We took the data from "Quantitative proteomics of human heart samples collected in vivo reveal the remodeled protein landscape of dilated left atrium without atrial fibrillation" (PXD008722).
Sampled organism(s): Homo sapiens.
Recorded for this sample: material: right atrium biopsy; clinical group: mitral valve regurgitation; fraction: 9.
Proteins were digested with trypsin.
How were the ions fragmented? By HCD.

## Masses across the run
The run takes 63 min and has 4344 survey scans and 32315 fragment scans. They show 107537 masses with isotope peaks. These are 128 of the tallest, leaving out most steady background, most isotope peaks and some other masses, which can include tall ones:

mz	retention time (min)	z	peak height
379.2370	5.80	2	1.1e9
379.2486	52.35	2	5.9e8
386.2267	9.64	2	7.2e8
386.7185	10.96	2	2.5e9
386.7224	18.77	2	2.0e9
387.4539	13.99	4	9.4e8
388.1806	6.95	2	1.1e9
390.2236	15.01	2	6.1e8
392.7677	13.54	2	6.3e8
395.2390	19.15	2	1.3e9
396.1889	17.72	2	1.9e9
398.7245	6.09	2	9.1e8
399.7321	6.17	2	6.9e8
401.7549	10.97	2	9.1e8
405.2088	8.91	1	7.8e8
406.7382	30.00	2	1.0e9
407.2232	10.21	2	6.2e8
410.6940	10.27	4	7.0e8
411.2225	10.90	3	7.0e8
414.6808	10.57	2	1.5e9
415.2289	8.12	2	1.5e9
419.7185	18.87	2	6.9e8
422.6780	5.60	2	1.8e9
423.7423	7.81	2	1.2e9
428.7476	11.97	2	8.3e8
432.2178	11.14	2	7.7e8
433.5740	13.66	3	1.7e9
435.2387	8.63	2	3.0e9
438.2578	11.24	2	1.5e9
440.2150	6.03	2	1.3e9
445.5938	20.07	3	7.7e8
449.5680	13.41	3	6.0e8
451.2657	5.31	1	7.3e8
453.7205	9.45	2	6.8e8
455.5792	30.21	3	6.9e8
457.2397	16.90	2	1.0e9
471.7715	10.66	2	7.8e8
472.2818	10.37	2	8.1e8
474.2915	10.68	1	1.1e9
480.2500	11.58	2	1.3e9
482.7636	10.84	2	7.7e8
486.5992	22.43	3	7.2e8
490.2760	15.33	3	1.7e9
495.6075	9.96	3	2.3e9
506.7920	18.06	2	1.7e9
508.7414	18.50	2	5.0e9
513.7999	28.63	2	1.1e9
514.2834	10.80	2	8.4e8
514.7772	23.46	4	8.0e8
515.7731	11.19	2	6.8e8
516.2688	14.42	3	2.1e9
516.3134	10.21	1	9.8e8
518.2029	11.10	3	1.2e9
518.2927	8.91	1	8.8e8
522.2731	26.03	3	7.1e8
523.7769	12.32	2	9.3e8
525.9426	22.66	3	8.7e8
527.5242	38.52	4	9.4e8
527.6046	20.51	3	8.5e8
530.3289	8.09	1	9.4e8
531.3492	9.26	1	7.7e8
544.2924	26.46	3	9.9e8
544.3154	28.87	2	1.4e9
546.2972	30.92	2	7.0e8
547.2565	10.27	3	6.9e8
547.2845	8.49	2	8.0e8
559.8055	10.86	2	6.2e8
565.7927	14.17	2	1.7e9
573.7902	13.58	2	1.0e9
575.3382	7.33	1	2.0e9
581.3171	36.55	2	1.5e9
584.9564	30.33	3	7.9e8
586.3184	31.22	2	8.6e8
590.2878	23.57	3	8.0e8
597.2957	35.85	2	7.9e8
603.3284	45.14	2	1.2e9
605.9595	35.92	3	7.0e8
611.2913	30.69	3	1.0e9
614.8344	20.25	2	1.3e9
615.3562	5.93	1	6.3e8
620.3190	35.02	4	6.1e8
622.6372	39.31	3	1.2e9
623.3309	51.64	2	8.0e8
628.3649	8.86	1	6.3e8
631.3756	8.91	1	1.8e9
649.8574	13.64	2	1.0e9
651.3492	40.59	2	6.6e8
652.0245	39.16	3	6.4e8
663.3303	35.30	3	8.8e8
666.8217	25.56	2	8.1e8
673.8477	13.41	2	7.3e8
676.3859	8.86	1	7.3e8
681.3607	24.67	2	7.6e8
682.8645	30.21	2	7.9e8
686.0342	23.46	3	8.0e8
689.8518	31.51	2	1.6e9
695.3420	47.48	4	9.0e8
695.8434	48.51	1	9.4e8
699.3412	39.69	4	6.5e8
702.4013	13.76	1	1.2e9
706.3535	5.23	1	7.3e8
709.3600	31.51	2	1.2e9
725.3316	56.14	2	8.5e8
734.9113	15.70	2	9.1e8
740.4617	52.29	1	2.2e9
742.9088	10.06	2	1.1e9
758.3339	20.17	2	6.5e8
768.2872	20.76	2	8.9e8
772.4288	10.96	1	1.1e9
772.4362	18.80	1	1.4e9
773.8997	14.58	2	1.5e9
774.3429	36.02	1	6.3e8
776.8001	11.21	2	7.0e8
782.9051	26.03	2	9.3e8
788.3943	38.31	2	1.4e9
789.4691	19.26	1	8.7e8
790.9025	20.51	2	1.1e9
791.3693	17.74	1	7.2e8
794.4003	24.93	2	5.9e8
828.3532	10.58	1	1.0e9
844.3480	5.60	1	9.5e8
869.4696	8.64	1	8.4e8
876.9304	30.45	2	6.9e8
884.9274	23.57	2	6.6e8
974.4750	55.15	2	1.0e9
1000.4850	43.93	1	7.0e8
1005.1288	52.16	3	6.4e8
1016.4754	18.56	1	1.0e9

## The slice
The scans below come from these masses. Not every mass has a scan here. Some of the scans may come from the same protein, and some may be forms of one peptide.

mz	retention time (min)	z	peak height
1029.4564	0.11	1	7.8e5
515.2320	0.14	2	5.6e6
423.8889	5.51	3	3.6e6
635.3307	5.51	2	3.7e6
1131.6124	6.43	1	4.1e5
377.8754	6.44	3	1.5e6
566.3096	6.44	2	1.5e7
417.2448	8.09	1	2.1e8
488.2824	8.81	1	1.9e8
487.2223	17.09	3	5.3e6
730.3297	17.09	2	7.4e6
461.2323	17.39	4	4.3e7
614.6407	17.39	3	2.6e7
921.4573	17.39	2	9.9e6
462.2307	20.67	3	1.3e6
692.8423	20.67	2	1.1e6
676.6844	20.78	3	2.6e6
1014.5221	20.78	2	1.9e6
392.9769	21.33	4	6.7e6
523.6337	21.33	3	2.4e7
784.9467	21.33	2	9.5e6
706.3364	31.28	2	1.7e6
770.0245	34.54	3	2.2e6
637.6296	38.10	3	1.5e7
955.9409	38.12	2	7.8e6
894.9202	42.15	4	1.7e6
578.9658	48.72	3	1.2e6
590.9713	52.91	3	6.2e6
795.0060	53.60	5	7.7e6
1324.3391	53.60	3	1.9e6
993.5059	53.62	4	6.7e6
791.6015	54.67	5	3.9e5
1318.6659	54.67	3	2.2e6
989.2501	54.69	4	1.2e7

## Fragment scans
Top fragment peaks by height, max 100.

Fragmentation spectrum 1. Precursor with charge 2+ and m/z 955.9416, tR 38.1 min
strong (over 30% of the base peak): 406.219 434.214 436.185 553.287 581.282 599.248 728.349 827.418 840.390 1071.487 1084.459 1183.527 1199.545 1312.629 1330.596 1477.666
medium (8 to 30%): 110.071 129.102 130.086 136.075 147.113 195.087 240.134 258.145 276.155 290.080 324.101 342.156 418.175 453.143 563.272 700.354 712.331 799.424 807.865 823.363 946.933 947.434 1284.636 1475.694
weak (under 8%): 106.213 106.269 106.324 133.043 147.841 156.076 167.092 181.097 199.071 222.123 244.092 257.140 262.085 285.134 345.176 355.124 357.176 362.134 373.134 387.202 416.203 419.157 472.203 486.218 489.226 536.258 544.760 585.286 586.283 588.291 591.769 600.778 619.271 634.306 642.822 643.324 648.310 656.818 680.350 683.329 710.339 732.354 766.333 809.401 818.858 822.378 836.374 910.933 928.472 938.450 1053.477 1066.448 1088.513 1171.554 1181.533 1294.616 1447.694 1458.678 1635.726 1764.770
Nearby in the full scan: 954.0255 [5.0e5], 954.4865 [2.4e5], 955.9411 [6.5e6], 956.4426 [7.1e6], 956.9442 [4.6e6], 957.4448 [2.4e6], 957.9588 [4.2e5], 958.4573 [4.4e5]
Proposed peptides:
#1 (pyro)-QKGHFFVEDQIYC(cam)EK (confident)
Assignments: 110.071 [imm(H)], 129.102 [y1-H2O], 130.086 [y1-NH3], 133.043 [imm(C(cam))], 136.075 [imm(Y)], 147.113 [y1], 167.092 [int(GH-CO)], 195.087 [int(GH)], 222.123 [b2-H2O], 240.134 [b2], 244.092 [int(DQ)], 257.140 [int(HF-CO)], 258.145 [y2-H2O], 262.085 [int(C(cam)E-CO)], 276.155 [y2], 285.134 [int(HF)], 290.080 [int(C(cam)E)], 324.101 [int(YC(cam))], 342.156 [int(GHF)], 355.124 [int(EDQ-H2O)], 357.176 [int(DQI)], 373.134 [int(EDQ)], 406.219 [a4], 416.203 [b4-H2O], 418.175 [y3-H2O], 419.157 [y3-NH3], 434.214 [b4], 436.185 [y3], 453.143 [int(YC(cam)E)], 472.203 [int(VEDQ)], 486.218 [int(EDQI)], 489.226 [int(GHFF)], 553.287 [a5], 563.272 [b5-H2O], 581.282 [b5], 591.769 [b10-NH3 2+], 599.248 [y4], 648.310 [b11-NH3 2+], 656.818 [b11 2+], 700.354 [a6], 710.339 [b6-H2O], 712.331 [y5], 728.349 [b6], 799.424 [a7], 807.865 [y12 2+], 809.401 [b7-H2O], 822.378 [y6-H2O], 823.363 [y6-NH3], 827.418 [b7], 836.374 [y13 2+], 840.390 [y6], 938.450 [b8-H2O], 946.933 [precursor-H2O 2+], 947.434 [precursor-NH3 2+], 1053.477 [b9-H2O], 1066.448 [y8-H2O], 1071.487 [b9], 1084.459 [y8], 1171.554 [a10], 1181.533 [b10-H2O], 1183.527 [y9], 1199.545 [b10], 1284.636 [a11], 1294.616 [b11-H2O], 1312.629 [b11], 1330.596 [y10], 1447.694 [a12], 1458.678 [b12-NH3], 1475.694 [b12], 1477.666 [y11], 1635.726 [b13], 1764.770 [b14]

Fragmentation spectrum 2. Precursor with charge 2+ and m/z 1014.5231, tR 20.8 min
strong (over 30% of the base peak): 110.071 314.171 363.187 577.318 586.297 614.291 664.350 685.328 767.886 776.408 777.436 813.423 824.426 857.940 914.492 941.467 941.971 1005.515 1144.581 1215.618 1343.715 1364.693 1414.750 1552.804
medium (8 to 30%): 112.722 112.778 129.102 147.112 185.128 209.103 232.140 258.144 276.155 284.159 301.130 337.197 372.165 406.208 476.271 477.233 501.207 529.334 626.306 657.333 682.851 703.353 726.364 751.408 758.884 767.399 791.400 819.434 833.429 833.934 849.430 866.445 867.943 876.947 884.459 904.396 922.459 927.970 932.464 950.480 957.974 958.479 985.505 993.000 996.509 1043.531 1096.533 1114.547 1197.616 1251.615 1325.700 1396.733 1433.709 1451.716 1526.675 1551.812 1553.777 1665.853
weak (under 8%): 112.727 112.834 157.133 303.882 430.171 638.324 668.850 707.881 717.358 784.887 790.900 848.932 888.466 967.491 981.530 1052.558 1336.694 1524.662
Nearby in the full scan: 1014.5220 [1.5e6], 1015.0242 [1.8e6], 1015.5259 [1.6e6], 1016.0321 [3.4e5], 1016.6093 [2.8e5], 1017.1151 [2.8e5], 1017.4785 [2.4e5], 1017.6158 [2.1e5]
Proposed peptides:
#1 LAEYHAKATEHLSTLSEK (confident)
Assignments: 110.071 [imm(H)], 129.102 [y1-H2O], 147.112 [y1], 157.133 [a2], 185.128 [b2], 209.103 [int(HA)], 258.144 [y2-H2O], 276.155 [y2], 301.130 [int(YH)], 314.171 [b3], 337.197 [int(HAK)], 363.187 [y3], 372.165 [int(YHA)], 430.171 [int(EYH)], 476.271 [y4], 477.233 [b4], 501.207 [int(AEYH)], 577.318 [y5], 586.297 [a5], 614.291 [b5], 626.306 [b11 2+], 657.333 [a6], 664.350 [y6], 682.851 [b12 2+], 685.328 [b6], 707.881 [y13 2+], 717.358 [b13-H2O 2+], 726.364 [b13 2+], 767.399 [y14-H2O 2+], 767.886 [b14-H2O 2+], 776.408 [y14 2+], 777.436 [y7], 813.423 [b7], 824.426 [b15-H2O 2+], 833.429 [b15 2+], 833.934 [b15 2+ isotope], 848.932 [y15-H2O 2+], 849.430 [y15-NH3 2+], 857.940 [y15 2+], 866.445 [b8-H2O], 867.943 [b16-H2O 2+], 876.947 [b16 2+], 884.459 [b8], 914.492 [y8], 922.459 [y16 2+], 932.464 [b17-H2O 2+], 941.467 [b17 2+], 941.971 [b17 2+ isotope], 957.974 [y17 2+], 958.479 [y17 2+ isotope], 967.491 [b9-H2O], 985.505 [b9], 1005.515 [precursor-H2O 2+], 1043.531 [y9], 1096.533 [b10-H2O], 1114.547 [b10], 1144.581 [y10], 1197.616 [y11-H2O], 1215.618 [y11], 1251.615 [b11], 1325.700 [y12-H2O], 1336.694 [a12], 1343.715 [y12], 1364.693 [b12], 1396.733 [y13-H2O], 1414.750 [y13], 1433.709 [b13-H2O], 1451.716 [b13], 1551.812 [y14], 1552.804 [y14 isotope], 1665.853 [b15]

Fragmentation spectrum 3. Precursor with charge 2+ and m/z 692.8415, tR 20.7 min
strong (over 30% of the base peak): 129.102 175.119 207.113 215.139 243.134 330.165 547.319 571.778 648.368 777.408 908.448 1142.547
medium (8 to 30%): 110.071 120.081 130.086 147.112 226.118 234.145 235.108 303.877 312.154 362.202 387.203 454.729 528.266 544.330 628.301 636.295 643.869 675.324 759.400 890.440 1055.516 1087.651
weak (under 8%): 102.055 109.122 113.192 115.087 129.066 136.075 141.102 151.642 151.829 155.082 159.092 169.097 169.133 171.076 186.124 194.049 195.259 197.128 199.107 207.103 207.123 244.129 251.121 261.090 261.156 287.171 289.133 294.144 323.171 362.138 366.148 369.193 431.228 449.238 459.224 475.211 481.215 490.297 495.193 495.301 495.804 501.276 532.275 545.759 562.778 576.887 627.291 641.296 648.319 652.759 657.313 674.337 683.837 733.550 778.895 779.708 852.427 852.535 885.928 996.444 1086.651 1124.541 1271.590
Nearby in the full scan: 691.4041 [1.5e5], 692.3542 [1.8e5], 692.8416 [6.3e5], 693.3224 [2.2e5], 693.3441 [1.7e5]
Proposed peptides:
#1 LESFMETGKGASK (confident)
Assignments: 102.055 [imm(E)], 120.081 [imm(F)], 129.066 [int(GA)], 129.102 [y1-H2O], 130.086 [y1-NH3], 147.112 [y1], 186.124 [int(GK)], 207.113 [int(SF-CO)], 215.139 [a2], 234.145 [y2], 235.108 [int(SF)], 243.134 [b2], 261.090 [int(ME)], 287.171 [y3-H2O], 312.154 [b3-H2O], 330.165 [b3], 362.138 [int(MET)], 362.202 [y4], 366.148 [int(SFM)], 454.729 [y9 2+], 459.224 [b4-H2O], 490.297 [y5], 495.193 [int(ESFM)], 528.266 [y10 2+], 547.319 [y6], 562.778 [y11-H2O 2+], 571.778 [y11 2+], 627.291 [y12-H2O 2+], 636.295 [y12 2+], 648.368 [y7], 683.837 [precursor-H2O 2+], 759.400 [y8-H2O], 777.408 [y8], 890.440 [y9-H2O], 908.448 [y9], 1055.516 [y10], 1124.541 [y11-H2O], 1142.547 [y11], 1271.590 [y12]

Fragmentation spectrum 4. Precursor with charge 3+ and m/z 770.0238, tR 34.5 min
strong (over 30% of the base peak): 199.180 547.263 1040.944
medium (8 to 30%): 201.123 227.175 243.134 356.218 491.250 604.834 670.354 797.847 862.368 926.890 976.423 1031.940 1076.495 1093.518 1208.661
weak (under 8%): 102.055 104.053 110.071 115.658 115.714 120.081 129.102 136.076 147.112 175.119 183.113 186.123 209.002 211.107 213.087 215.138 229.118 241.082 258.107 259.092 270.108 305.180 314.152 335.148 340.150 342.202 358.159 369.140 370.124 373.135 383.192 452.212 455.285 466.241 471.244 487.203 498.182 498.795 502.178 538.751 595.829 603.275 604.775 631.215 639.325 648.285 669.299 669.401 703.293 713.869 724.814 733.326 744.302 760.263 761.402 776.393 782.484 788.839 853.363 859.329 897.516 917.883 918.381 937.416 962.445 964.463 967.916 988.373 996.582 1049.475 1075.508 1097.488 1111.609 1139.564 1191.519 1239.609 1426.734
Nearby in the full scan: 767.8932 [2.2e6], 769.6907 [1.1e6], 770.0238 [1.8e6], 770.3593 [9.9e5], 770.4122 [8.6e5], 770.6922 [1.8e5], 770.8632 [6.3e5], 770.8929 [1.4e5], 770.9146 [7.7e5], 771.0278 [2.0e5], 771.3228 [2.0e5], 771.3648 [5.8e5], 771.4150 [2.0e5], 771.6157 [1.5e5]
Proposed peptides:
#1 IIEVEEEQEDPYLNDRC(cam)R at M+1 (confident)
Assignments: 102.055 [imm(E)], 136.076 [imm(Y)], 175.119 [y1], 199.180 [a2], 201.123 [int(EV-CO)], 211.107 [int(EV-H2O)], 213.087 [int(DP)], 215.138 [int(IE-CO)], 227.175 [b2], 229.118 [int(EV)], 241.082 [int(EE-H2O)], 243.134 [int(IE)], 258.107 [int(EQ)], 259.092 [int(EE)], 335.148 [y2], 340.150 [int(EVE-H2O)], 342.202 [int(IEV)], 356.218 [b3], 358.159 [int(EVE)], 373.135 [int(QED)], 455.285 [b4], 471.244 [int(IEVE)], 487.203 [int(EVEE)], 491.250 [y3], 502.178 [int(EQED)], 538.751 [y8-NH3 2+], 547.263 [y8 2+], 603.275 [int(PYLND)], 604.775 [y9 2+], 669.299 [y10 2+], 703.293 [y5-NH3], 724.814 [y11-NH3 2+], 733.326 [y11 2+], 788.839 [y12-H2O 2+], 797.847 [y12 2+], 853.363 [y13-H2O 2+], 862.368 [y13 2+], 917.883 [y14-H2O 2+], 918.381 [y14-NH3 2+], 926.890 [y14 2+], 967.916 [y15-NH3 2+], 976.423 [y15 2+], 1031.940 [y16-H2O 2+], 1040.944 [y16 2+], 1075.508 [y8-H2O], 1076.495 [y8-NH3], 1093.518 [y8], 1097.488 [y17 2+], 1191.519 [y9-NH3]

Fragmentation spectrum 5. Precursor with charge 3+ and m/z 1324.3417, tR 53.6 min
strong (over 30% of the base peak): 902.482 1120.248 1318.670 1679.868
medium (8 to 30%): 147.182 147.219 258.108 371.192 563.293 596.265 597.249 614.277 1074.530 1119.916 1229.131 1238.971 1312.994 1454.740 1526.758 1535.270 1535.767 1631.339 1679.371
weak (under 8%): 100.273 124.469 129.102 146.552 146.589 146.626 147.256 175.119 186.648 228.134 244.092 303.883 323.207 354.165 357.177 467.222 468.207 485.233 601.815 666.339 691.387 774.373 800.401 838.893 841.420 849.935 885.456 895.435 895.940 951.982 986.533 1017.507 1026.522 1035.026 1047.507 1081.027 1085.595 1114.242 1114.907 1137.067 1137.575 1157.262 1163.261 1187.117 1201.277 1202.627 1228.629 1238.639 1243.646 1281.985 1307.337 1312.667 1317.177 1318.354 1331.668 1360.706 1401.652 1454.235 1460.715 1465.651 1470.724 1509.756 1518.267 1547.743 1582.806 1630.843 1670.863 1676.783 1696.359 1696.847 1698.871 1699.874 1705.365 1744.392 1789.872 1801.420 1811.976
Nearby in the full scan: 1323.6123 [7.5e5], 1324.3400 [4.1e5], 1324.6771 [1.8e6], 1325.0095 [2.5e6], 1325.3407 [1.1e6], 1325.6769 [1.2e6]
Proposed peptides:
#1 QELNEPPKQSTSFLVLQEILESEEKGDPNKPSGFR (confident)
Assignments: 175.119 [y1], 228.134 [int(LN)], 244.092 [int(NE)], 258.108 [b2], 323.207 [int(PPK)], 354.165 [b3-NH3], 357.177 [int(ELN)], 371.192 [b3], 467.222 [b4-H2O], 468.207 [b4-NH3], 485.233 [b4], 563.293 [y5], 596.265 [b5-H2O], 597.249 [b5-NH3], 601.815 [y11 2+], 614.277 [b5], 666.339 [y12 2+], 691.387 [y6], 774.373 [y14 2+], 800.401 [b14 2+], 838.893 [y15 2+], 841.420 [b15-NH3 2+], 849.935 [b15 2+], 885.456 [y8-NH3], 895.435 [y16 2+], 895.940 [y16 2+ isotope], 902.482 [y8], 951.982 [y17 2+], 1017.507 [y9], 1026.522 [b18-NH3 2+], 1035.026 [b18 2+], 1047.507 [b9-NH3], 1074.530 [y10], 1137.067 [y20 2+], 1137.575 [y20 2+ isotope], 1202.627 [y11], 1238.639 [y33 3+], 1318.670 [precursor-NH3 3+], 1331.668 [y12], 1454.235 [y26 2+], 1454.740 [y26 2+ isotope], 1460.715 [y13], 1509.756 [y27-NH3 2+], 1518.267 [y27 2+], 1526.758 [b27-NH3 2+], 1535.270 [b27 2+], 1535.767 [b27 2+ isotope], 1547.743 [y14], 1630.843 [y29 2+], 1631.339 [y29 2+ isotope], 1670.863 [y30-NH3 2+], 1676.783 [y15], 1679.371 [y30 2+], 1696.359 [b30-NH3 2+], 1696.847 [b30-NH3 2+ isotope], 1698.871 [b15], 1699.874 [b15 isotope], 1744.392 [b31-H2O 2+], 1789.872 [y16]

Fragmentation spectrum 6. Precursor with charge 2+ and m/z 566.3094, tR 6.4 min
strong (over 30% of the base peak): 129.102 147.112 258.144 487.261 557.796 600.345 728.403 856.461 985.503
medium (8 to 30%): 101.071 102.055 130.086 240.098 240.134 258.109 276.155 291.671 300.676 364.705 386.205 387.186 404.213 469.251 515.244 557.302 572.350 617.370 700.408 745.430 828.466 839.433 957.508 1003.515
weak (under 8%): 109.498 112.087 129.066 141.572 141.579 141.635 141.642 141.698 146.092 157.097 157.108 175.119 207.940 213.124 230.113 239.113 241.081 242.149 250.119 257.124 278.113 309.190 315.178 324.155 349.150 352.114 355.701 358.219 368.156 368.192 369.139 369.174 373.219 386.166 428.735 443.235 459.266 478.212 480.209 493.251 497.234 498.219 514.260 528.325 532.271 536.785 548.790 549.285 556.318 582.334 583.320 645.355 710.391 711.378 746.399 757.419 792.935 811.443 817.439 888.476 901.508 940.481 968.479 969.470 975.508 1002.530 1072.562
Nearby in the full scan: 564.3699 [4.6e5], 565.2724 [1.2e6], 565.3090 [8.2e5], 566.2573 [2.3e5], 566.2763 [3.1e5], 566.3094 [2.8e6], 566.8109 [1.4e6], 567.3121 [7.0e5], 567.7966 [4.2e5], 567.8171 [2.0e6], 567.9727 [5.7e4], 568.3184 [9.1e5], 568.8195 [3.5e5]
Proposed peptides:
#1 RSAATLQQEK (confident)
Assignments: 101.071 [imm(Q)], 102.055 [imm(E)], 112.087 [imm(R-NH3)], 129.102 [y1-H2O], 130.086 [y1-NH3], 147.112 [y1], 230.113 [int(SAA)], 240.098 [int(QE-H2O)], 242.149 [int(LQ)], 257.124 [int(QQ)], 258.109 [int(QE)], 258.144 [y2-H2O], 276.155 [y2], 291.671 [b6-H2O 2+], 300.676 [b6 2+], 315.178 [b3], 355.701 [b7-H2O 2+], 364.705 [b7 2+], 368.156 [int(QQE-H2O)], 386.166 [int(QQE)], 386.205 [y3-H2O], 387.186 [y3-NH3], 404.213 [y3], 428.735 [b8 2+], 459.266 [a5], 469.251 [b5-H2O], 487.261 [b5], 493.251 [b9 2+], 514.260 [y4-H2O], 515.244 [y4-NH3], 532.271 [y4], 557.302 [precursor-H2O 2+], 557.796 [precursor-NH3 2+], 572.350 [a6], 582.334 [b6-H2O], 583.320 [b6-NH3], 600.345 [b6], 645.355 [y5], 700.408 [a7], 710.391 [b7-H2O], 711.378 [b7-NH3], 728.403 [b7], 746.399 [y6], 817.439 [y7], 828.466 [a8], 839.433 [b8-NH3], 856.461 [b8], 888.476 [y8], 957.508 [a9], 968.479 [b9-NH3], 975.508 [y9], 985.503 [b9]

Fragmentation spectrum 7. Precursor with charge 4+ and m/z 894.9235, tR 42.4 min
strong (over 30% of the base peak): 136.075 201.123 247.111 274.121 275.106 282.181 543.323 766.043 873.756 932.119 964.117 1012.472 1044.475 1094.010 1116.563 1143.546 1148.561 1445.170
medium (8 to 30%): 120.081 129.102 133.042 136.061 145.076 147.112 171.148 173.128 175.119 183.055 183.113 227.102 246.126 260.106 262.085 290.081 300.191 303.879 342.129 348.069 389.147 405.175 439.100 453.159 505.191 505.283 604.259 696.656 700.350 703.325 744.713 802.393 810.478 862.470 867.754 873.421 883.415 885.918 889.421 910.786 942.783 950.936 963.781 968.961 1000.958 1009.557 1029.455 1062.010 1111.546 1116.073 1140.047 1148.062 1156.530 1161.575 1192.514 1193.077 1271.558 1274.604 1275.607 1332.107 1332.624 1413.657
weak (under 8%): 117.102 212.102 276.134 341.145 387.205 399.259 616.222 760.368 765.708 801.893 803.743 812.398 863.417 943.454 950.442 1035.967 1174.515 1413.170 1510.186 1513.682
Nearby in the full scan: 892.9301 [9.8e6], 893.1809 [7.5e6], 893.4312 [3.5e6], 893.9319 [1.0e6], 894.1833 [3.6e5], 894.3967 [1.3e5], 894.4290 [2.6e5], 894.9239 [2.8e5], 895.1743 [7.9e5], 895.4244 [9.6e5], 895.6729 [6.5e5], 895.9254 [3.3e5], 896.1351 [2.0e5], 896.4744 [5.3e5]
Proposed peptides:
#1 VTVVC(cam)EPEDYVVVSTEM(ox)QSSESKDTSLETRR (confident)
Assignments: 133.042 [imm(C(cam))], 136.075 [imm(Y)], 173.128 [a2], 175.119 [y1], 183.113 [b2-H2O], 201.123 [b2], 282.181 [b3-H2O], 300.191 [b3], 342.129 [int(PED)], 389.147 [int(VC(cam)E)], 399.259 [b4], 505.191 [int(PEDY)], 604.259 [int(PEDYV)], 696.656 [y18 3+], 703.325 [int(PEDYVV)], 812.398 [y14 2+], 862.470 [y7], 885.918 [y15 2+], 950.442 [y16 2+], 963.781 [y25 3+], 964.117 [y25 3+ isotope], 968.961 [y17-CH4SO 2+], 1000.958 [y17 2+], 1012.472 [y18-CH4SO 2+], 1029.455 [b9], 1035.967 [y18-NH3 2+], 1044.475 [y18 2+], 1062.010 [y19-CH4SO 2+], 1094.010 [y19 2+], 1111.546 [y20-CH4SO 2+], 1143.546 [y20 2+], 1174.515 [b10-H2O], 1192.514 [b10], 1193.077 [y21 2+], 1274.604 [y22 2+], 1413.170 [y25-CH4SO 2+], 1445.170 [y25 2+]

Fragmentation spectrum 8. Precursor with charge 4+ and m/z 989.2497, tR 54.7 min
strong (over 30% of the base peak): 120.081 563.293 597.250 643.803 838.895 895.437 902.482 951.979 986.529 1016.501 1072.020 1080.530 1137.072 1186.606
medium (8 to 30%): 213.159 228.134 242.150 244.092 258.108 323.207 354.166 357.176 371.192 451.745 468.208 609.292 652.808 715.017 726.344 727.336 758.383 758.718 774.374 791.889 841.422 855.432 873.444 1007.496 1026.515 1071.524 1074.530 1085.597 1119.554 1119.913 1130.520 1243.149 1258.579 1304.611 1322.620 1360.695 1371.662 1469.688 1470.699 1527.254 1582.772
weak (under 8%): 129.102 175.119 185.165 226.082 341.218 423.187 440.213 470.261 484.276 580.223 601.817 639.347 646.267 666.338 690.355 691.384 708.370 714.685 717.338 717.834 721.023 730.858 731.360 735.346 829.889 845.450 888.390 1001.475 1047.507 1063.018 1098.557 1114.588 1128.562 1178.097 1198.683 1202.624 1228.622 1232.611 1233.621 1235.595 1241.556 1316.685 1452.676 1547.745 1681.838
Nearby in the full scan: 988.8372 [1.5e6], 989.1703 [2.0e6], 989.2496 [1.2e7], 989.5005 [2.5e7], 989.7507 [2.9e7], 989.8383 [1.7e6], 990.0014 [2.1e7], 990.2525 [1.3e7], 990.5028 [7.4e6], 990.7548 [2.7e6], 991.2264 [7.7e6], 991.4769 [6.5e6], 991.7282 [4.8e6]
Against scan 5, this peptide measures about 17.03 Da lighter. Recurring here: that scan's y11 2+, y12 2+, y14, y14 2+, y15 2+, y16 2+, y17 2+ and y20 2+. Shifted by that mass, divided by the ion's charge: that scan's b3 to 354.166, b4 to 468.208, b5 to 597.250, b14 2+ to 791.889, b15 to 1681.838.
Proposed peptides:
#1 (pyro)-QELNEPPKQSTSFLVLQEILESEEKGDPNKPSGFR (confident)
Assignments: 120.081 [imm(F)], 175.119 [y1], 185.165 [int(LV-CO)], 213.159 [int(LV)], 226.082 [int(NE-H2O)], 228.134 [int(LN)], 242.150 [int(LQ)], 244.092 [int(NE)], 258.108 [int(QE)], 323.207 [int(PPK)], 341.218 [int(VLQ)], 354.166 [b3], 357.176 [int(ELN)], 371.192 [int(LQE)], 423.187 [int(STSF)], 440.213 [a4], 451.745 [y8 2+], 468.208 [b4], 470.261 [int(VLQE)], 484.276 [int(LQEI)], 563.293 [y5], 580.223 [b5-NH3], 597.250 [b5], 601.817 [y11 2+], 609.292 [b11-H2O 2+], 639.347 [int(PPKQST)], 652.808 [b12-H2O 2+], 666.338 [y12 2+], 691.384 [y6], 726.344 [b13-H2O 2+], 730.858 [y13 2+], 731.360 [y13 2+ isotope], 735.346 [b13 2+], 758.383 [y20 3+], 758.718 [y20 3+ isotope], 774.374 [y14 2+], 791.889 [b14 2+], 829.889 [y15-H2O 2+], 838.895 [y15 2+], 841.422 [b15 2+], 895.437 [y16 2+], 902.482 [y8], 951.979 [y17 2+], 1007.496 [y18-H2O 2+], 1016.501 [y18 2+], 1026.515 [b18 2+], 1047.507 [b9], 1071.524 [y19-H2O 2+], 1072.020 [y19-NH3 2+], 1074.530 [y10], 1080.530 [y19 2+], 1119.913 [y30 3+], 1128.562 [y20-NH3 2+], 1137.072 [y20 2+], 1178.097 [y21-NH3 2+], 1186.606 [y21 2+], 1202.624 [y11], 1235.595 [b11], 1243.149 [y22 2+], 1304.611 [b12-H2O], 1316.685 [y23 2+], 1322.620 [b12], 1469.688 [b13], 1470.699 [b13 isotope], 1547.745 [y14], 1582.772 [b14], 1681.838 [b15]

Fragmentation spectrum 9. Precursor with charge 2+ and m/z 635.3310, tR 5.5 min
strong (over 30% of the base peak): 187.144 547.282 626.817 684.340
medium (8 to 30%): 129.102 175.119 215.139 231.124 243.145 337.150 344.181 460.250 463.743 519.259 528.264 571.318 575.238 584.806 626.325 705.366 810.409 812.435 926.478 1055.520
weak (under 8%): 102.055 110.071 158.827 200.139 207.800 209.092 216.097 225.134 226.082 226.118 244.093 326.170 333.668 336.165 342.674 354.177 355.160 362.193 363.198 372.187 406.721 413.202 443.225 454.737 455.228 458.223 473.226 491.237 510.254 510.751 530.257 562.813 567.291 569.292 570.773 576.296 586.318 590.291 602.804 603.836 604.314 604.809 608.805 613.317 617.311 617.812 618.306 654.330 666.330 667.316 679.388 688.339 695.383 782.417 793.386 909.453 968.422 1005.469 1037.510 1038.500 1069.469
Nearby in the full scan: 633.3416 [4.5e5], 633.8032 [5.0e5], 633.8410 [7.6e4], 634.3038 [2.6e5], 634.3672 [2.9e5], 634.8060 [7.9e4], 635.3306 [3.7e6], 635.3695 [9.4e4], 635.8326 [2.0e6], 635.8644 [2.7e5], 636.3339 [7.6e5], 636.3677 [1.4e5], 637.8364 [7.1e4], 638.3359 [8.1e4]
Proposed peptides:
#1 TLENKHSPSTR (confident)
Assignments: 102.055 [imm(E)], 110.071 [imm(H)], 175.119 [y1], 187.144 [a2], 215.139 [b2], 216.097 [int(EN-CO)], 226.082 [int(EN-H2O)], 243.145 [int(NK)], 244.093 [int(EN)], 326.170 [b3-H2O], 333.668 [y6-H2O 2+], 342.674 [y6 2+], 344.181 [b3], 354.177 [int(ENK-H2O)], 362.193 [b6 2+], 363.198 [y3], 372.187 [int(ENK)], 406.721 [y7 2+], 443.225 [y4-NH3], 454.737 [y8-H2O 2+], 455.228 [y8-NH3 2+], 458.223 [b4], 460.250 [y4], 463.743 [y8 2+], 519.259 [y9-H2O 2+], 528.264 [y9 2+], 530.257 [y5-NH3], 547.282 [y5], 569.292 [b5-NH3], 576.296 [y10-NH3 2+], 584.806 [y10 2+], 586.318 [b5], 626.325 [precursor-H2O 2+], 626.817 [precursor-NH3 2+], 666.330 [y6-H2O], 667.316 [y6-NH3], 684.340 [y6], 705.366 [b6-H2O], 782.417 [a7], 793.386 [b7-NH3], 810.409 [b7], 812.435 [y7], 909.453 [y8-NH3], 926.478 [y8], 1037.510 [y9-H2O], 1038.500 [y9-NH3], 1055.520 [y9]

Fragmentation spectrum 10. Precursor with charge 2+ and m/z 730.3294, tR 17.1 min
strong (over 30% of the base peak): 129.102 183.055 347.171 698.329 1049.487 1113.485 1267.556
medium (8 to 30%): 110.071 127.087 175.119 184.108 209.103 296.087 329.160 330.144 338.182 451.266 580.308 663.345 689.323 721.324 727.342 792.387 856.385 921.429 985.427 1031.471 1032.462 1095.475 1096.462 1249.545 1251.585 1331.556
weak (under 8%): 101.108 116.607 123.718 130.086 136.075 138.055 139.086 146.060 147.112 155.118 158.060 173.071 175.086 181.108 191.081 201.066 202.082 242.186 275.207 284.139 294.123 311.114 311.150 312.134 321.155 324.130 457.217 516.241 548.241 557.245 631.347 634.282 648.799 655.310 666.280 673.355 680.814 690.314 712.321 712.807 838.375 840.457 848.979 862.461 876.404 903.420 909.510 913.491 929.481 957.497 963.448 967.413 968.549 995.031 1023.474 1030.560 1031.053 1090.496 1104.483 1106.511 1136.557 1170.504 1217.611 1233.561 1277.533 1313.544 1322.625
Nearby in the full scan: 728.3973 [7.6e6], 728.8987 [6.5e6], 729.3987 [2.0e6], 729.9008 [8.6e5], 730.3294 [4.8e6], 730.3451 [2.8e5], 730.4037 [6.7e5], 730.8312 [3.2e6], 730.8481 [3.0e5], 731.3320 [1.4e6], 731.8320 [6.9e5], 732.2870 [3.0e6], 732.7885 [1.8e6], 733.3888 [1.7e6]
Proposed peptides:
#1 KW(diox)QEEM(ox)ELYR (fairly confident)
Assignments: 101.108 [a1], 136.075 [imm(Y)], 175.119 [y1], 321.155 [y2-NH3], 329.160 [b2-H2O], 330.144 [b2-NH3], 338.182 [y2], 347.171 [b2], 451.266 [y3], 457.217 [b3-H2O], 548.241 [y8-H2O 2+], 557.245 [y8 2+], 580.308 [y4], 634.282 [y9-CH4SO 2+], 663.345 [y5-CH4SO], 666.280 [y9 2+], 698.329 [precursor-CH4SO 2+], 721.324 [precursor-H2O 2+], 727.342 [y5], 792.387 [y6-CH4SO], 838.375 [y6-H2O], 856.385 [y6], 921.429 [y7-CH4SO], 967.413 [y7-H2O], 985.427 [y7], 1049.487 [y8-CH4SO], 1095.475 [y8-H2O], 1096.462 [y8-NH3], 1113.485 [y8], 1267.556 [y9-CH4SO], 1313.544 [y9-H2O], 1331.556 [y9]

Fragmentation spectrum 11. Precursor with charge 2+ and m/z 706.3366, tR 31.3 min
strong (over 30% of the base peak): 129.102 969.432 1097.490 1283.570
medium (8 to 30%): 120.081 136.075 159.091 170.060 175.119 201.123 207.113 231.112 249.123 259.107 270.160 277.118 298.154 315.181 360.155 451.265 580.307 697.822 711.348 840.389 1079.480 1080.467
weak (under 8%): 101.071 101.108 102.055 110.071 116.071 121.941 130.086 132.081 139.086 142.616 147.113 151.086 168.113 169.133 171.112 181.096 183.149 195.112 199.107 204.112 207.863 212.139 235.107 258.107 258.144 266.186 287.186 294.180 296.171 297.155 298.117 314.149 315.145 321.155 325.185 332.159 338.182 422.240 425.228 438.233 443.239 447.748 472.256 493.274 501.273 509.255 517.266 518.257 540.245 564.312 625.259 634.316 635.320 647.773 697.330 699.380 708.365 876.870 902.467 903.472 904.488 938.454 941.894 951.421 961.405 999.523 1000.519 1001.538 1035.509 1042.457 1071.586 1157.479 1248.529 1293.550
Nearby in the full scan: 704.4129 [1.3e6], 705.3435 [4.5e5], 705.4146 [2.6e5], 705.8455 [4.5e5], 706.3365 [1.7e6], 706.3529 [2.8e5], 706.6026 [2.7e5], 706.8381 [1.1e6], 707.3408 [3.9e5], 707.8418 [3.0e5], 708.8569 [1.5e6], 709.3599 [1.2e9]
Relative to scan 10, the neutral mass is about 47.99 Da lighter. Recurring here: scan 10's y1, y2, y3 and y4. Shifted by that mass: that scan's y9 to 1283.570.
Proposed peptides:
#1 KWQEEMELYR (confident)
Assignments: 101.071 [imm(Q)], 101.108 [a1], 102.055 [imm(E)], 136.075 [imm(Y)], 159.091 [imm(W)], 175.119 [y1], 258.107 [int(QE)], 287.186 [a2], 298.154 [b2-NH3], 315.145 [int(WQ)], 315.181 [b2], 321.155 [y2-NH3], 338.182 [y2], 425.228 [b3-H2O], 443.239 [b3], 451.265 [y3], 540.245 [y8-H2O 2+], 580.307 [y4], 697.330 [precursor-H2O 2+], 697.822 [precursor-NH3 2+], 711.348 [y5], 840.389 [y6], 951.421 [y7-H2O], 961.405 [b7], 969.432 [y7], 1079.480 [y8-H2O], 1080.467 [y8-NH3], 1097.490 [y8], 1283.570 [y9]

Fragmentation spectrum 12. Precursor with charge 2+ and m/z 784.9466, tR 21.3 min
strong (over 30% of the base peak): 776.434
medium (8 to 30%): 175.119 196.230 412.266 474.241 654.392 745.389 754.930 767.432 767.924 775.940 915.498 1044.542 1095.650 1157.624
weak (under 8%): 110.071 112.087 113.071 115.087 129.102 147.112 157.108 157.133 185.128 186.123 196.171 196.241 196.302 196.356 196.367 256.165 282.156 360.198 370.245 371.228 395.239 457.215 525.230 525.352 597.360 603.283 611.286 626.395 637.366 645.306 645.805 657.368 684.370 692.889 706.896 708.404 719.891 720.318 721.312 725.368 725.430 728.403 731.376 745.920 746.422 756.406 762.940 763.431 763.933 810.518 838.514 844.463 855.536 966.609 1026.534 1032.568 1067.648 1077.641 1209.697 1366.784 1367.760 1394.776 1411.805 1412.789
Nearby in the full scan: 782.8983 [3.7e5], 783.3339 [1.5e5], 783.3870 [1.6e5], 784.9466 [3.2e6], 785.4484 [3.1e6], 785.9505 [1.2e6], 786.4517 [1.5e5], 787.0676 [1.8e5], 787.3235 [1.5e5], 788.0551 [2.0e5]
Proposed peptides:
#1 LAARLEALKENGGAR (confident)
Assignments: 112.087 [imm(R-NH3)], 157.108 [y1-H2O], 157.133 [a2], 175.119 [y1], 185.128 [b2], 256.165 [b3], 360.198 [y4], 371.228 [int(LKE)], 395.239 [b4-NH3], 412.266 [b4], 457.215 [y5-NH3], 474.241 [y5], 525.352 [b5], 603.283 [y6], 626.395 [a6], 637.366 [b6-NH3], 654.392 [b6], 657.368 [y12 2+], 684.370 [y13-NH3 2+], 692.889 [y13 2+], 708.404 [b7-NH3], 719.891 [y14-NH3 2+], 725.430 [b7], 728.403 [y14 2+], 731.376 [y7], 775.940 [precursor-H2O 2+], 776.434 [precursor-NH3 2+], 810.518 [a8], 838.514 [b8], 844.463 [y8], 915.498 [y9], 966.609 [b9], 1026.534 [y10-H2O], 1044.542 [y10], 1077.641 [b10-H2O], 1095.650 [b10], 1157.624 [y11], 1209.697 [b11], 1366.784 [a14], 1394.776 [b14]

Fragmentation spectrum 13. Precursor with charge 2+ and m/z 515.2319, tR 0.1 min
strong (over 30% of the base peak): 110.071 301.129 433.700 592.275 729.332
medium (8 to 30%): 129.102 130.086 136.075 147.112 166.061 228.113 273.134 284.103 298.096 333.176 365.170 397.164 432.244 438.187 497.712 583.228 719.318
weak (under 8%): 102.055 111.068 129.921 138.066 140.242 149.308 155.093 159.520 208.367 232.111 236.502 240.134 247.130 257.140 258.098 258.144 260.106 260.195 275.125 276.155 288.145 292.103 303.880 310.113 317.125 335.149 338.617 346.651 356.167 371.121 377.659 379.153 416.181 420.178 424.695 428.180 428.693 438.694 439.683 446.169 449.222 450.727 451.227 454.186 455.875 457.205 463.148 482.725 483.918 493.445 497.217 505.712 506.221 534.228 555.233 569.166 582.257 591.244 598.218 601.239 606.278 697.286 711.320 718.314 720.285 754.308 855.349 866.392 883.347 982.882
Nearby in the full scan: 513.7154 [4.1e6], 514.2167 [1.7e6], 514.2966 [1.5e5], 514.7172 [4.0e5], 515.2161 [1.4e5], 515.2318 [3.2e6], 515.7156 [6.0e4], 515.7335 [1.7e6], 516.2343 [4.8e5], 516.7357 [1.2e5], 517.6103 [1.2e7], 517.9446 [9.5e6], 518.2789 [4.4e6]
Proposed peptides:
#1 YHHC(cam)VGEK (confident)
Assignments: 102.055 [imm(E)], 110.071 [imm(H)], 129.102 [y1-H2O], 130.086 [y1-NH3], 136.075 [imm(Y)], 147.112 [y1], 232.111 [int(C(cam)V-CO)], 247.130 [int(HH-CO)], 258.144 [y2-H2O], 260.106 [int(C(cam)V)], 273.134 [a2], 275.125 [int(HH)], 276.155 [y2], 298.096 [int(HC(cam))], 301.129 [b2], 317.125 [int(C(cam)VG)], 333.176 [y3], 356.167 [y6-H2O 2+], 365.170 [y6 2+], 377.659 [b6 2+], 397.164 [int(HC(cam)V)], 420.178 [b3-H2O], 424.695 [y7-H2O 2+], 432.244 [y4], 433.700 [y7 2+], 438.187 [b3], 446.169 [int(C(cam)VGE)], 454.186 [int(HC(cam)VG)], 506.221 [precursor-H2O 2+], 592.275 [y5], 598.218 [b4], 697.286 [b5], 711.320 [y6-H2O], 729.332 [y6], 754.308 [b6], 855.349 [a7], 866.392 [y7], 883.347 [b7]

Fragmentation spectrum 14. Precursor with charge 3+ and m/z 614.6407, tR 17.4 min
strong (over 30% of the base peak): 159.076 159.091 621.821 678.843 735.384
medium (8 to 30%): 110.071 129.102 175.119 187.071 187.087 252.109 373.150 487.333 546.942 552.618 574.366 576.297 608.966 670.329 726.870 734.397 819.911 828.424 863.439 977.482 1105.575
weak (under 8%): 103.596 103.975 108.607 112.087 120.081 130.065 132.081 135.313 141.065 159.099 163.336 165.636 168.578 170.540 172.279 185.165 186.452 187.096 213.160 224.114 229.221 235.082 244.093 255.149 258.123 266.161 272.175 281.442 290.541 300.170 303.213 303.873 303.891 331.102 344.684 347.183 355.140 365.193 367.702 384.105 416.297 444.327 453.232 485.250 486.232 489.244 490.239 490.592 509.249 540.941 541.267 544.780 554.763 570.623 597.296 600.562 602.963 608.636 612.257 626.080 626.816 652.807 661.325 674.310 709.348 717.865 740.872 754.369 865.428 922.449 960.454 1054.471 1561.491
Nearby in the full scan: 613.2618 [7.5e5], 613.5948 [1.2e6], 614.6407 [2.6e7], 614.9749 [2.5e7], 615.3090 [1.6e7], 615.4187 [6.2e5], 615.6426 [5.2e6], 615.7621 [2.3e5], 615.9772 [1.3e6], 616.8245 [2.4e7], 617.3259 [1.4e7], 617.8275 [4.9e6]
Proposed peptides:
#1 DAWLNHKNEC(cam)SAIKR (confident)
Assignments: 110.071 [imm(H)], 112.087 [imm(R-NH3)], 159.076 [a2], 159.091 [imm(W)], 175.119 [y1], 187.071 [b2], 224.114 [int(NH-CO)], 244.093 [int(NE)], 252.109 [int(NH)], 258.123 [int(AW)], 266.161 [int(HK)], 272.175 [int(WL-CO)], 300.170 [int(WL)], 303.213 [y2], 355.140 [b3-H2O], 365.193 [int(LNH)], 367.702 [y6 2+], 373.150 [b3], 416.297 [y3], 485.250 [int(AWLN)], 486.232 [b4], 487.333 [y4], 489.244 [y8 2+], 490.239 [b8 2+], 490.592 [y12 3+], 509.249 [int(HKNE)], 544.780 [y9-NH3 2+], 552.618 [y13 3+], 554.763 [b9 2+], 574.366 [y5], 576.297 [y14 3+], 608.636 [precursor-H2O 3+], 608.966 [precursor-NH3 3+], 621.821 [y10 2+], 670.329 [y11-NH3 2+], 678.843 [y11 2+], 726.870 [y12-NH3 2+], 734.397 [y6], 735.384 [y12 2+], 819.911 [y13-NH3 2+], 828.424 [y13 2+], 863.439 [y7], 865.428 [b7], 960.454 [y8-NH3], 977.482 [y8], 1105.575 [y9]

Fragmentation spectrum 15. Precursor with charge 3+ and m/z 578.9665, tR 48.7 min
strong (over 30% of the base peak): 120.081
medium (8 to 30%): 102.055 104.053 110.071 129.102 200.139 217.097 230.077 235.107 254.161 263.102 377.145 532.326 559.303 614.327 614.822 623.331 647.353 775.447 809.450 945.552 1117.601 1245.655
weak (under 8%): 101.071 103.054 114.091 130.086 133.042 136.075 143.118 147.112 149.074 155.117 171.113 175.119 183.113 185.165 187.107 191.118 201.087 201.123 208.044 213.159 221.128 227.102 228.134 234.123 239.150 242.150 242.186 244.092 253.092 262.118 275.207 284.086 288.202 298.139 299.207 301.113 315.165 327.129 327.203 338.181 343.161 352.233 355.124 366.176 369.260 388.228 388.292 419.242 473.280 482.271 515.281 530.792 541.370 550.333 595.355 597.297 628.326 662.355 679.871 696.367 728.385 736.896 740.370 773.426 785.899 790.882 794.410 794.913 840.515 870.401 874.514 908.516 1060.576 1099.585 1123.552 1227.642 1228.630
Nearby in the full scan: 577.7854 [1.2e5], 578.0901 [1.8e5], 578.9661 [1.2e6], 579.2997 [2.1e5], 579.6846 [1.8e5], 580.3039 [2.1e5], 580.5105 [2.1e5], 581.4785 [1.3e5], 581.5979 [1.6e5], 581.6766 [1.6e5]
Proposed peptides:
#1 FDNIQGDAVKDLMLR (confident)
Assignments: 101.071 [imm(Q)], 104.053 [imm(M)], 120.081 [imm(F)], 143.118 [int(AV-CO)], 171.113 [int(AV)], 175.119 [y1], 200.139 [int(NI-CO)], 228.134 [int(NI)], 230.077 [int(DN)], 235.107 [a2], 242.150 [int(IQ)], 244.092 [int(GDA)], 263.102 [b2], 288.202 [y2], 299.207 [int(AVK)], 301.113 [int(QGD)], 343.161 [int(DNI)], 377.145 [b3], 388.228 [y6 2+], 419.242 [y3], 473.280 [y8 2+], 530.792 [y9 2+], 532.326 [y4], 559.303 [y10 2+], 614.327 [y11-H2O 2+], 614.822 [y11-NH3 2+], 623.331 [y11 2+], 647.353 [y5], 679.871 [y12 2+], 728.385 [y13-NH3 2+], 736.896 [y13 2+], 775.447 [y6], 785.899 [y14-NH3 2+], 794.410 [y14 2+], 794.913 [y14 2+ isotope], 874.514 [y7], 945.552 [y8], 1060.576 [y9], 1099.585 [y10-H2O], 1117.601 [y10], 1227.642 [y11-H2O], 1228.630 [y11-NH3], 1245.655 [y11]

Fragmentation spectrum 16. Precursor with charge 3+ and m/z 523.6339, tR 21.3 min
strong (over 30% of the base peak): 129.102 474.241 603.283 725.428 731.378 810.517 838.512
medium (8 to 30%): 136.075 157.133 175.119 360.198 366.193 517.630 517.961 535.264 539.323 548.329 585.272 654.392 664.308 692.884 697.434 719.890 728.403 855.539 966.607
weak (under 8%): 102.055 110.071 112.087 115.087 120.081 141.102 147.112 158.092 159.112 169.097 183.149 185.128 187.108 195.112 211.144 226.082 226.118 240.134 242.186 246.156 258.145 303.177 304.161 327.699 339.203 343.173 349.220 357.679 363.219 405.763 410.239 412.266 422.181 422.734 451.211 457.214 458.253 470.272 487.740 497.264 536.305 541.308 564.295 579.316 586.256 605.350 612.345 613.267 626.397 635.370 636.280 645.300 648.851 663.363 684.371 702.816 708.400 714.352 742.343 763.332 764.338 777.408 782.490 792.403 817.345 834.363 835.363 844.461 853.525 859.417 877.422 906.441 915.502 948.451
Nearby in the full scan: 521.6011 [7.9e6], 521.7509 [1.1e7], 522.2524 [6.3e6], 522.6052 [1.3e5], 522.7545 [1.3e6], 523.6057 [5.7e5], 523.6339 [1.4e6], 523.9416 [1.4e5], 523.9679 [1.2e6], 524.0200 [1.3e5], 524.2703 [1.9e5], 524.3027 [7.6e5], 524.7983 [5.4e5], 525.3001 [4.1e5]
The same neutral mass as scan 12, at another charge and at about the same time. Shared peaks include that scan's y4, y5, y6, y7, y8, y9, y13 2+ and y14 2+.
Proposed peptides:
#1 LAARLEALKENGGAR (confident)
Assignments: 102.055 [imm(E)], 112.087 [imm(R-NH3)], 157.133 [a2], 158.092 [y1-NH3], 175.119 [y1], 185.128 [b2], 240.134 [int(KE-H2O)], 242.186 [int(LK)], 246.156 [y2], 258.145 [int(KE)], 303.177 [y3], 327.699 [b6 2+], 343.173 [y4-NH3], 357.679 [y7-NH3 2+], 360.198 [y4], 363.219 [b7 2+], 366.193 [y7 2+], 412.266 [b4], 422.734 [y8 2+], 457.214 [y5-NH3], 458.253 [y9 2+], 470.272 [int(ARLE)], 474.241 [y5], 517.630 [precursor-H2O 3+], 517.961 [precursor-NH3 3+], 539.323 [b10-H2O 2+], 548.329 [b10 2+], 579.316 [y11 2+], 585.272 [y6-H2O], 586.256 [y6-NH3], 603.283 [y6], 605.350 [b11 2+], 626.397 [a6], 648.851 [y12-NH3 2+], 654.392 [b6], 684.371 [y13-NH3 2+], 692.884 [y13 2+], 697.434 [a7], 708.400 [b7-NH3], 714.352 [y7-NH3], 719.890 [y14-NH3 2+], 725.428 [b7], 728.403 [y14 2+], 731.378 [y7], 810.517 [a8], 838.512 [b8], 844.461 [y8], 915.502 [y9], 966.607 [b9]

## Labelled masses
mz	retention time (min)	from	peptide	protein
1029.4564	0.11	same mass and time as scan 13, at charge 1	YHHC(cam)VGEK	NT5C
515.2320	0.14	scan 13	YHHC(cam)VGEK	NT5C
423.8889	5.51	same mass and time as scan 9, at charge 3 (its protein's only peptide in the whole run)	TLENKHSPSTR	ACSS3 (rests on one peptide)
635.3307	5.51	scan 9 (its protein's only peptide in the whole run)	TLENKHSPSTR	ACSS3 (rests on one peptide)
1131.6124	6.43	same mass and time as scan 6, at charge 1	RSAATLQQEK	FBLN1
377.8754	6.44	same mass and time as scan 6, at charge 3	RSAATLQQEK	FBLN1
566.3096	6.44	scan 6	RSAATLQQEK	FBLN1
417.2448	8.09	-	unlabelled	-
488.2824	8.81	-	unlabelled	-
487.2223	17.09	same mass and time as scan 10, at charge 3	KW(diox)QEEM(ox)ELYR	APOA1
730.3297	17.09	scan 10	KW(diox)QEEM(ox)ELYR	APOA1
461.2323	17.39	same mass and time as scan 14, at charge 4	DAWLNHKNEC(cam)SAIKR	SMYD1
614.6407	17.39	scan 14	DAWLNHKNEC(cam)SAIKR	SMYD1
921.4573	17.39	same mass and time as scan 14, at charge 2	DAWLNHKNEC(cam)SAIKR	SMYD1
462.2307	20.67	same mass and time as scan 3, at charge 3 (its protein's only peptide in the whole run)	LESFMETGKGASK	PRKRA (rests on one peptide)
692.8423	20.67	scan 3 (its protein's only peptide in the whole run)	LESFMETGKGASK	PRKRA (rests on one peptide)
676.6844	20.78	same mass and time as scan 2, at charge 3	LAEYHAKATEHLSTLSEK	APOA1
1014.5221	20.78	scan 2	LAEYHAKATEHLSTLSEK	APOA1
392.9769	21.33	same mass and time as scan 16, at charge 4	LAARLEALKENGGAR	APOA1
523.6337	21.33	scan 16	LAARLEALKENGGAR	APOA1
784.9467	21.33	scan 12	LAARLEALKENGGAR	APOA1
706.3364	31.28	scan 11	KWQEEMELYR	APOA1
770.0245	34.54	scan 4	IIEVEEEQEDPYLNDRC(cam)R at M+1	FBLN1
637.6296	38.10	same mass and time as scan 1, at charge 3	(pyro)-QKGHFFVEDQIYC(cam)EK	PDLIM1
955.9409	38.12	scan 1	(pyro)-QKGHFFVEDQIYC(cam)EK	PDLIM1
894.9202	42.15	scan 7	VTVVC(cam)EPEDYVVVSTEM(ox)QSSESKDTSLETRR	ATIC
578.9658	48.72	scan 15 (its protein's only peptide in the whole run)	FDNIQGDAVKDLMLR	TRAPPC12 (rests on one peptide)
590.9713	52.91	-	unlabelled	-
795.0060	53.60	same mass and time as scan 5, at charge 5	QELNEPPKQSTSFLVLQEILESEEKGDPNKPSGFR	PDLIM1
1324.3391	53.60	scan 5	QELNEPPKQSTSFLVLQEILESEEKGDPNKPSGFR	PDLIM1
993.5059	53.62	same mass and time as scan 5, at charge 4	QELNEPPKQSTSFLVLQEILESEEKGDPNKPSGFR	PDLIM1
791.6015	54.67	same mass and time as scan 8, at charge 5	(pyro)-QELNEPPKQSTSFLVLQEILESEEKGDPNKPSGFR	PDLIM1
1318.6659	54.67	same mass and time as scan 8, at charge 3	(pyro)-QELNEPPKQSTSFLVLQEILESEEKGDPNKPSGFR	PDLIM1
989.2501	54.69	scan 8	(pyro)-QELNEPPKQSTSFLVLQEILESEEKGDPNKPSGFR	PDLIM1

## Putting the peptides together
- Scans 1, 5 and 8: 2 peptides of PDZ and LIM domain protein 1 (PDLIM1, O00151). These scans cover residues 204-238 and 295-309 of its 329 residues.
- Scans 2, 10, 11, 12 and 16: 3 peptides of Apolipoprotein A-I (APOA1, P02647). These scans cover residues 131-140 and 198-230 of its 267 residues.
- Scans 4 and 6: 2 peptides of Fibulin-1 (FBLN1, P23142). These scans cover residues 164-181 and 562-571 of its 703 residues.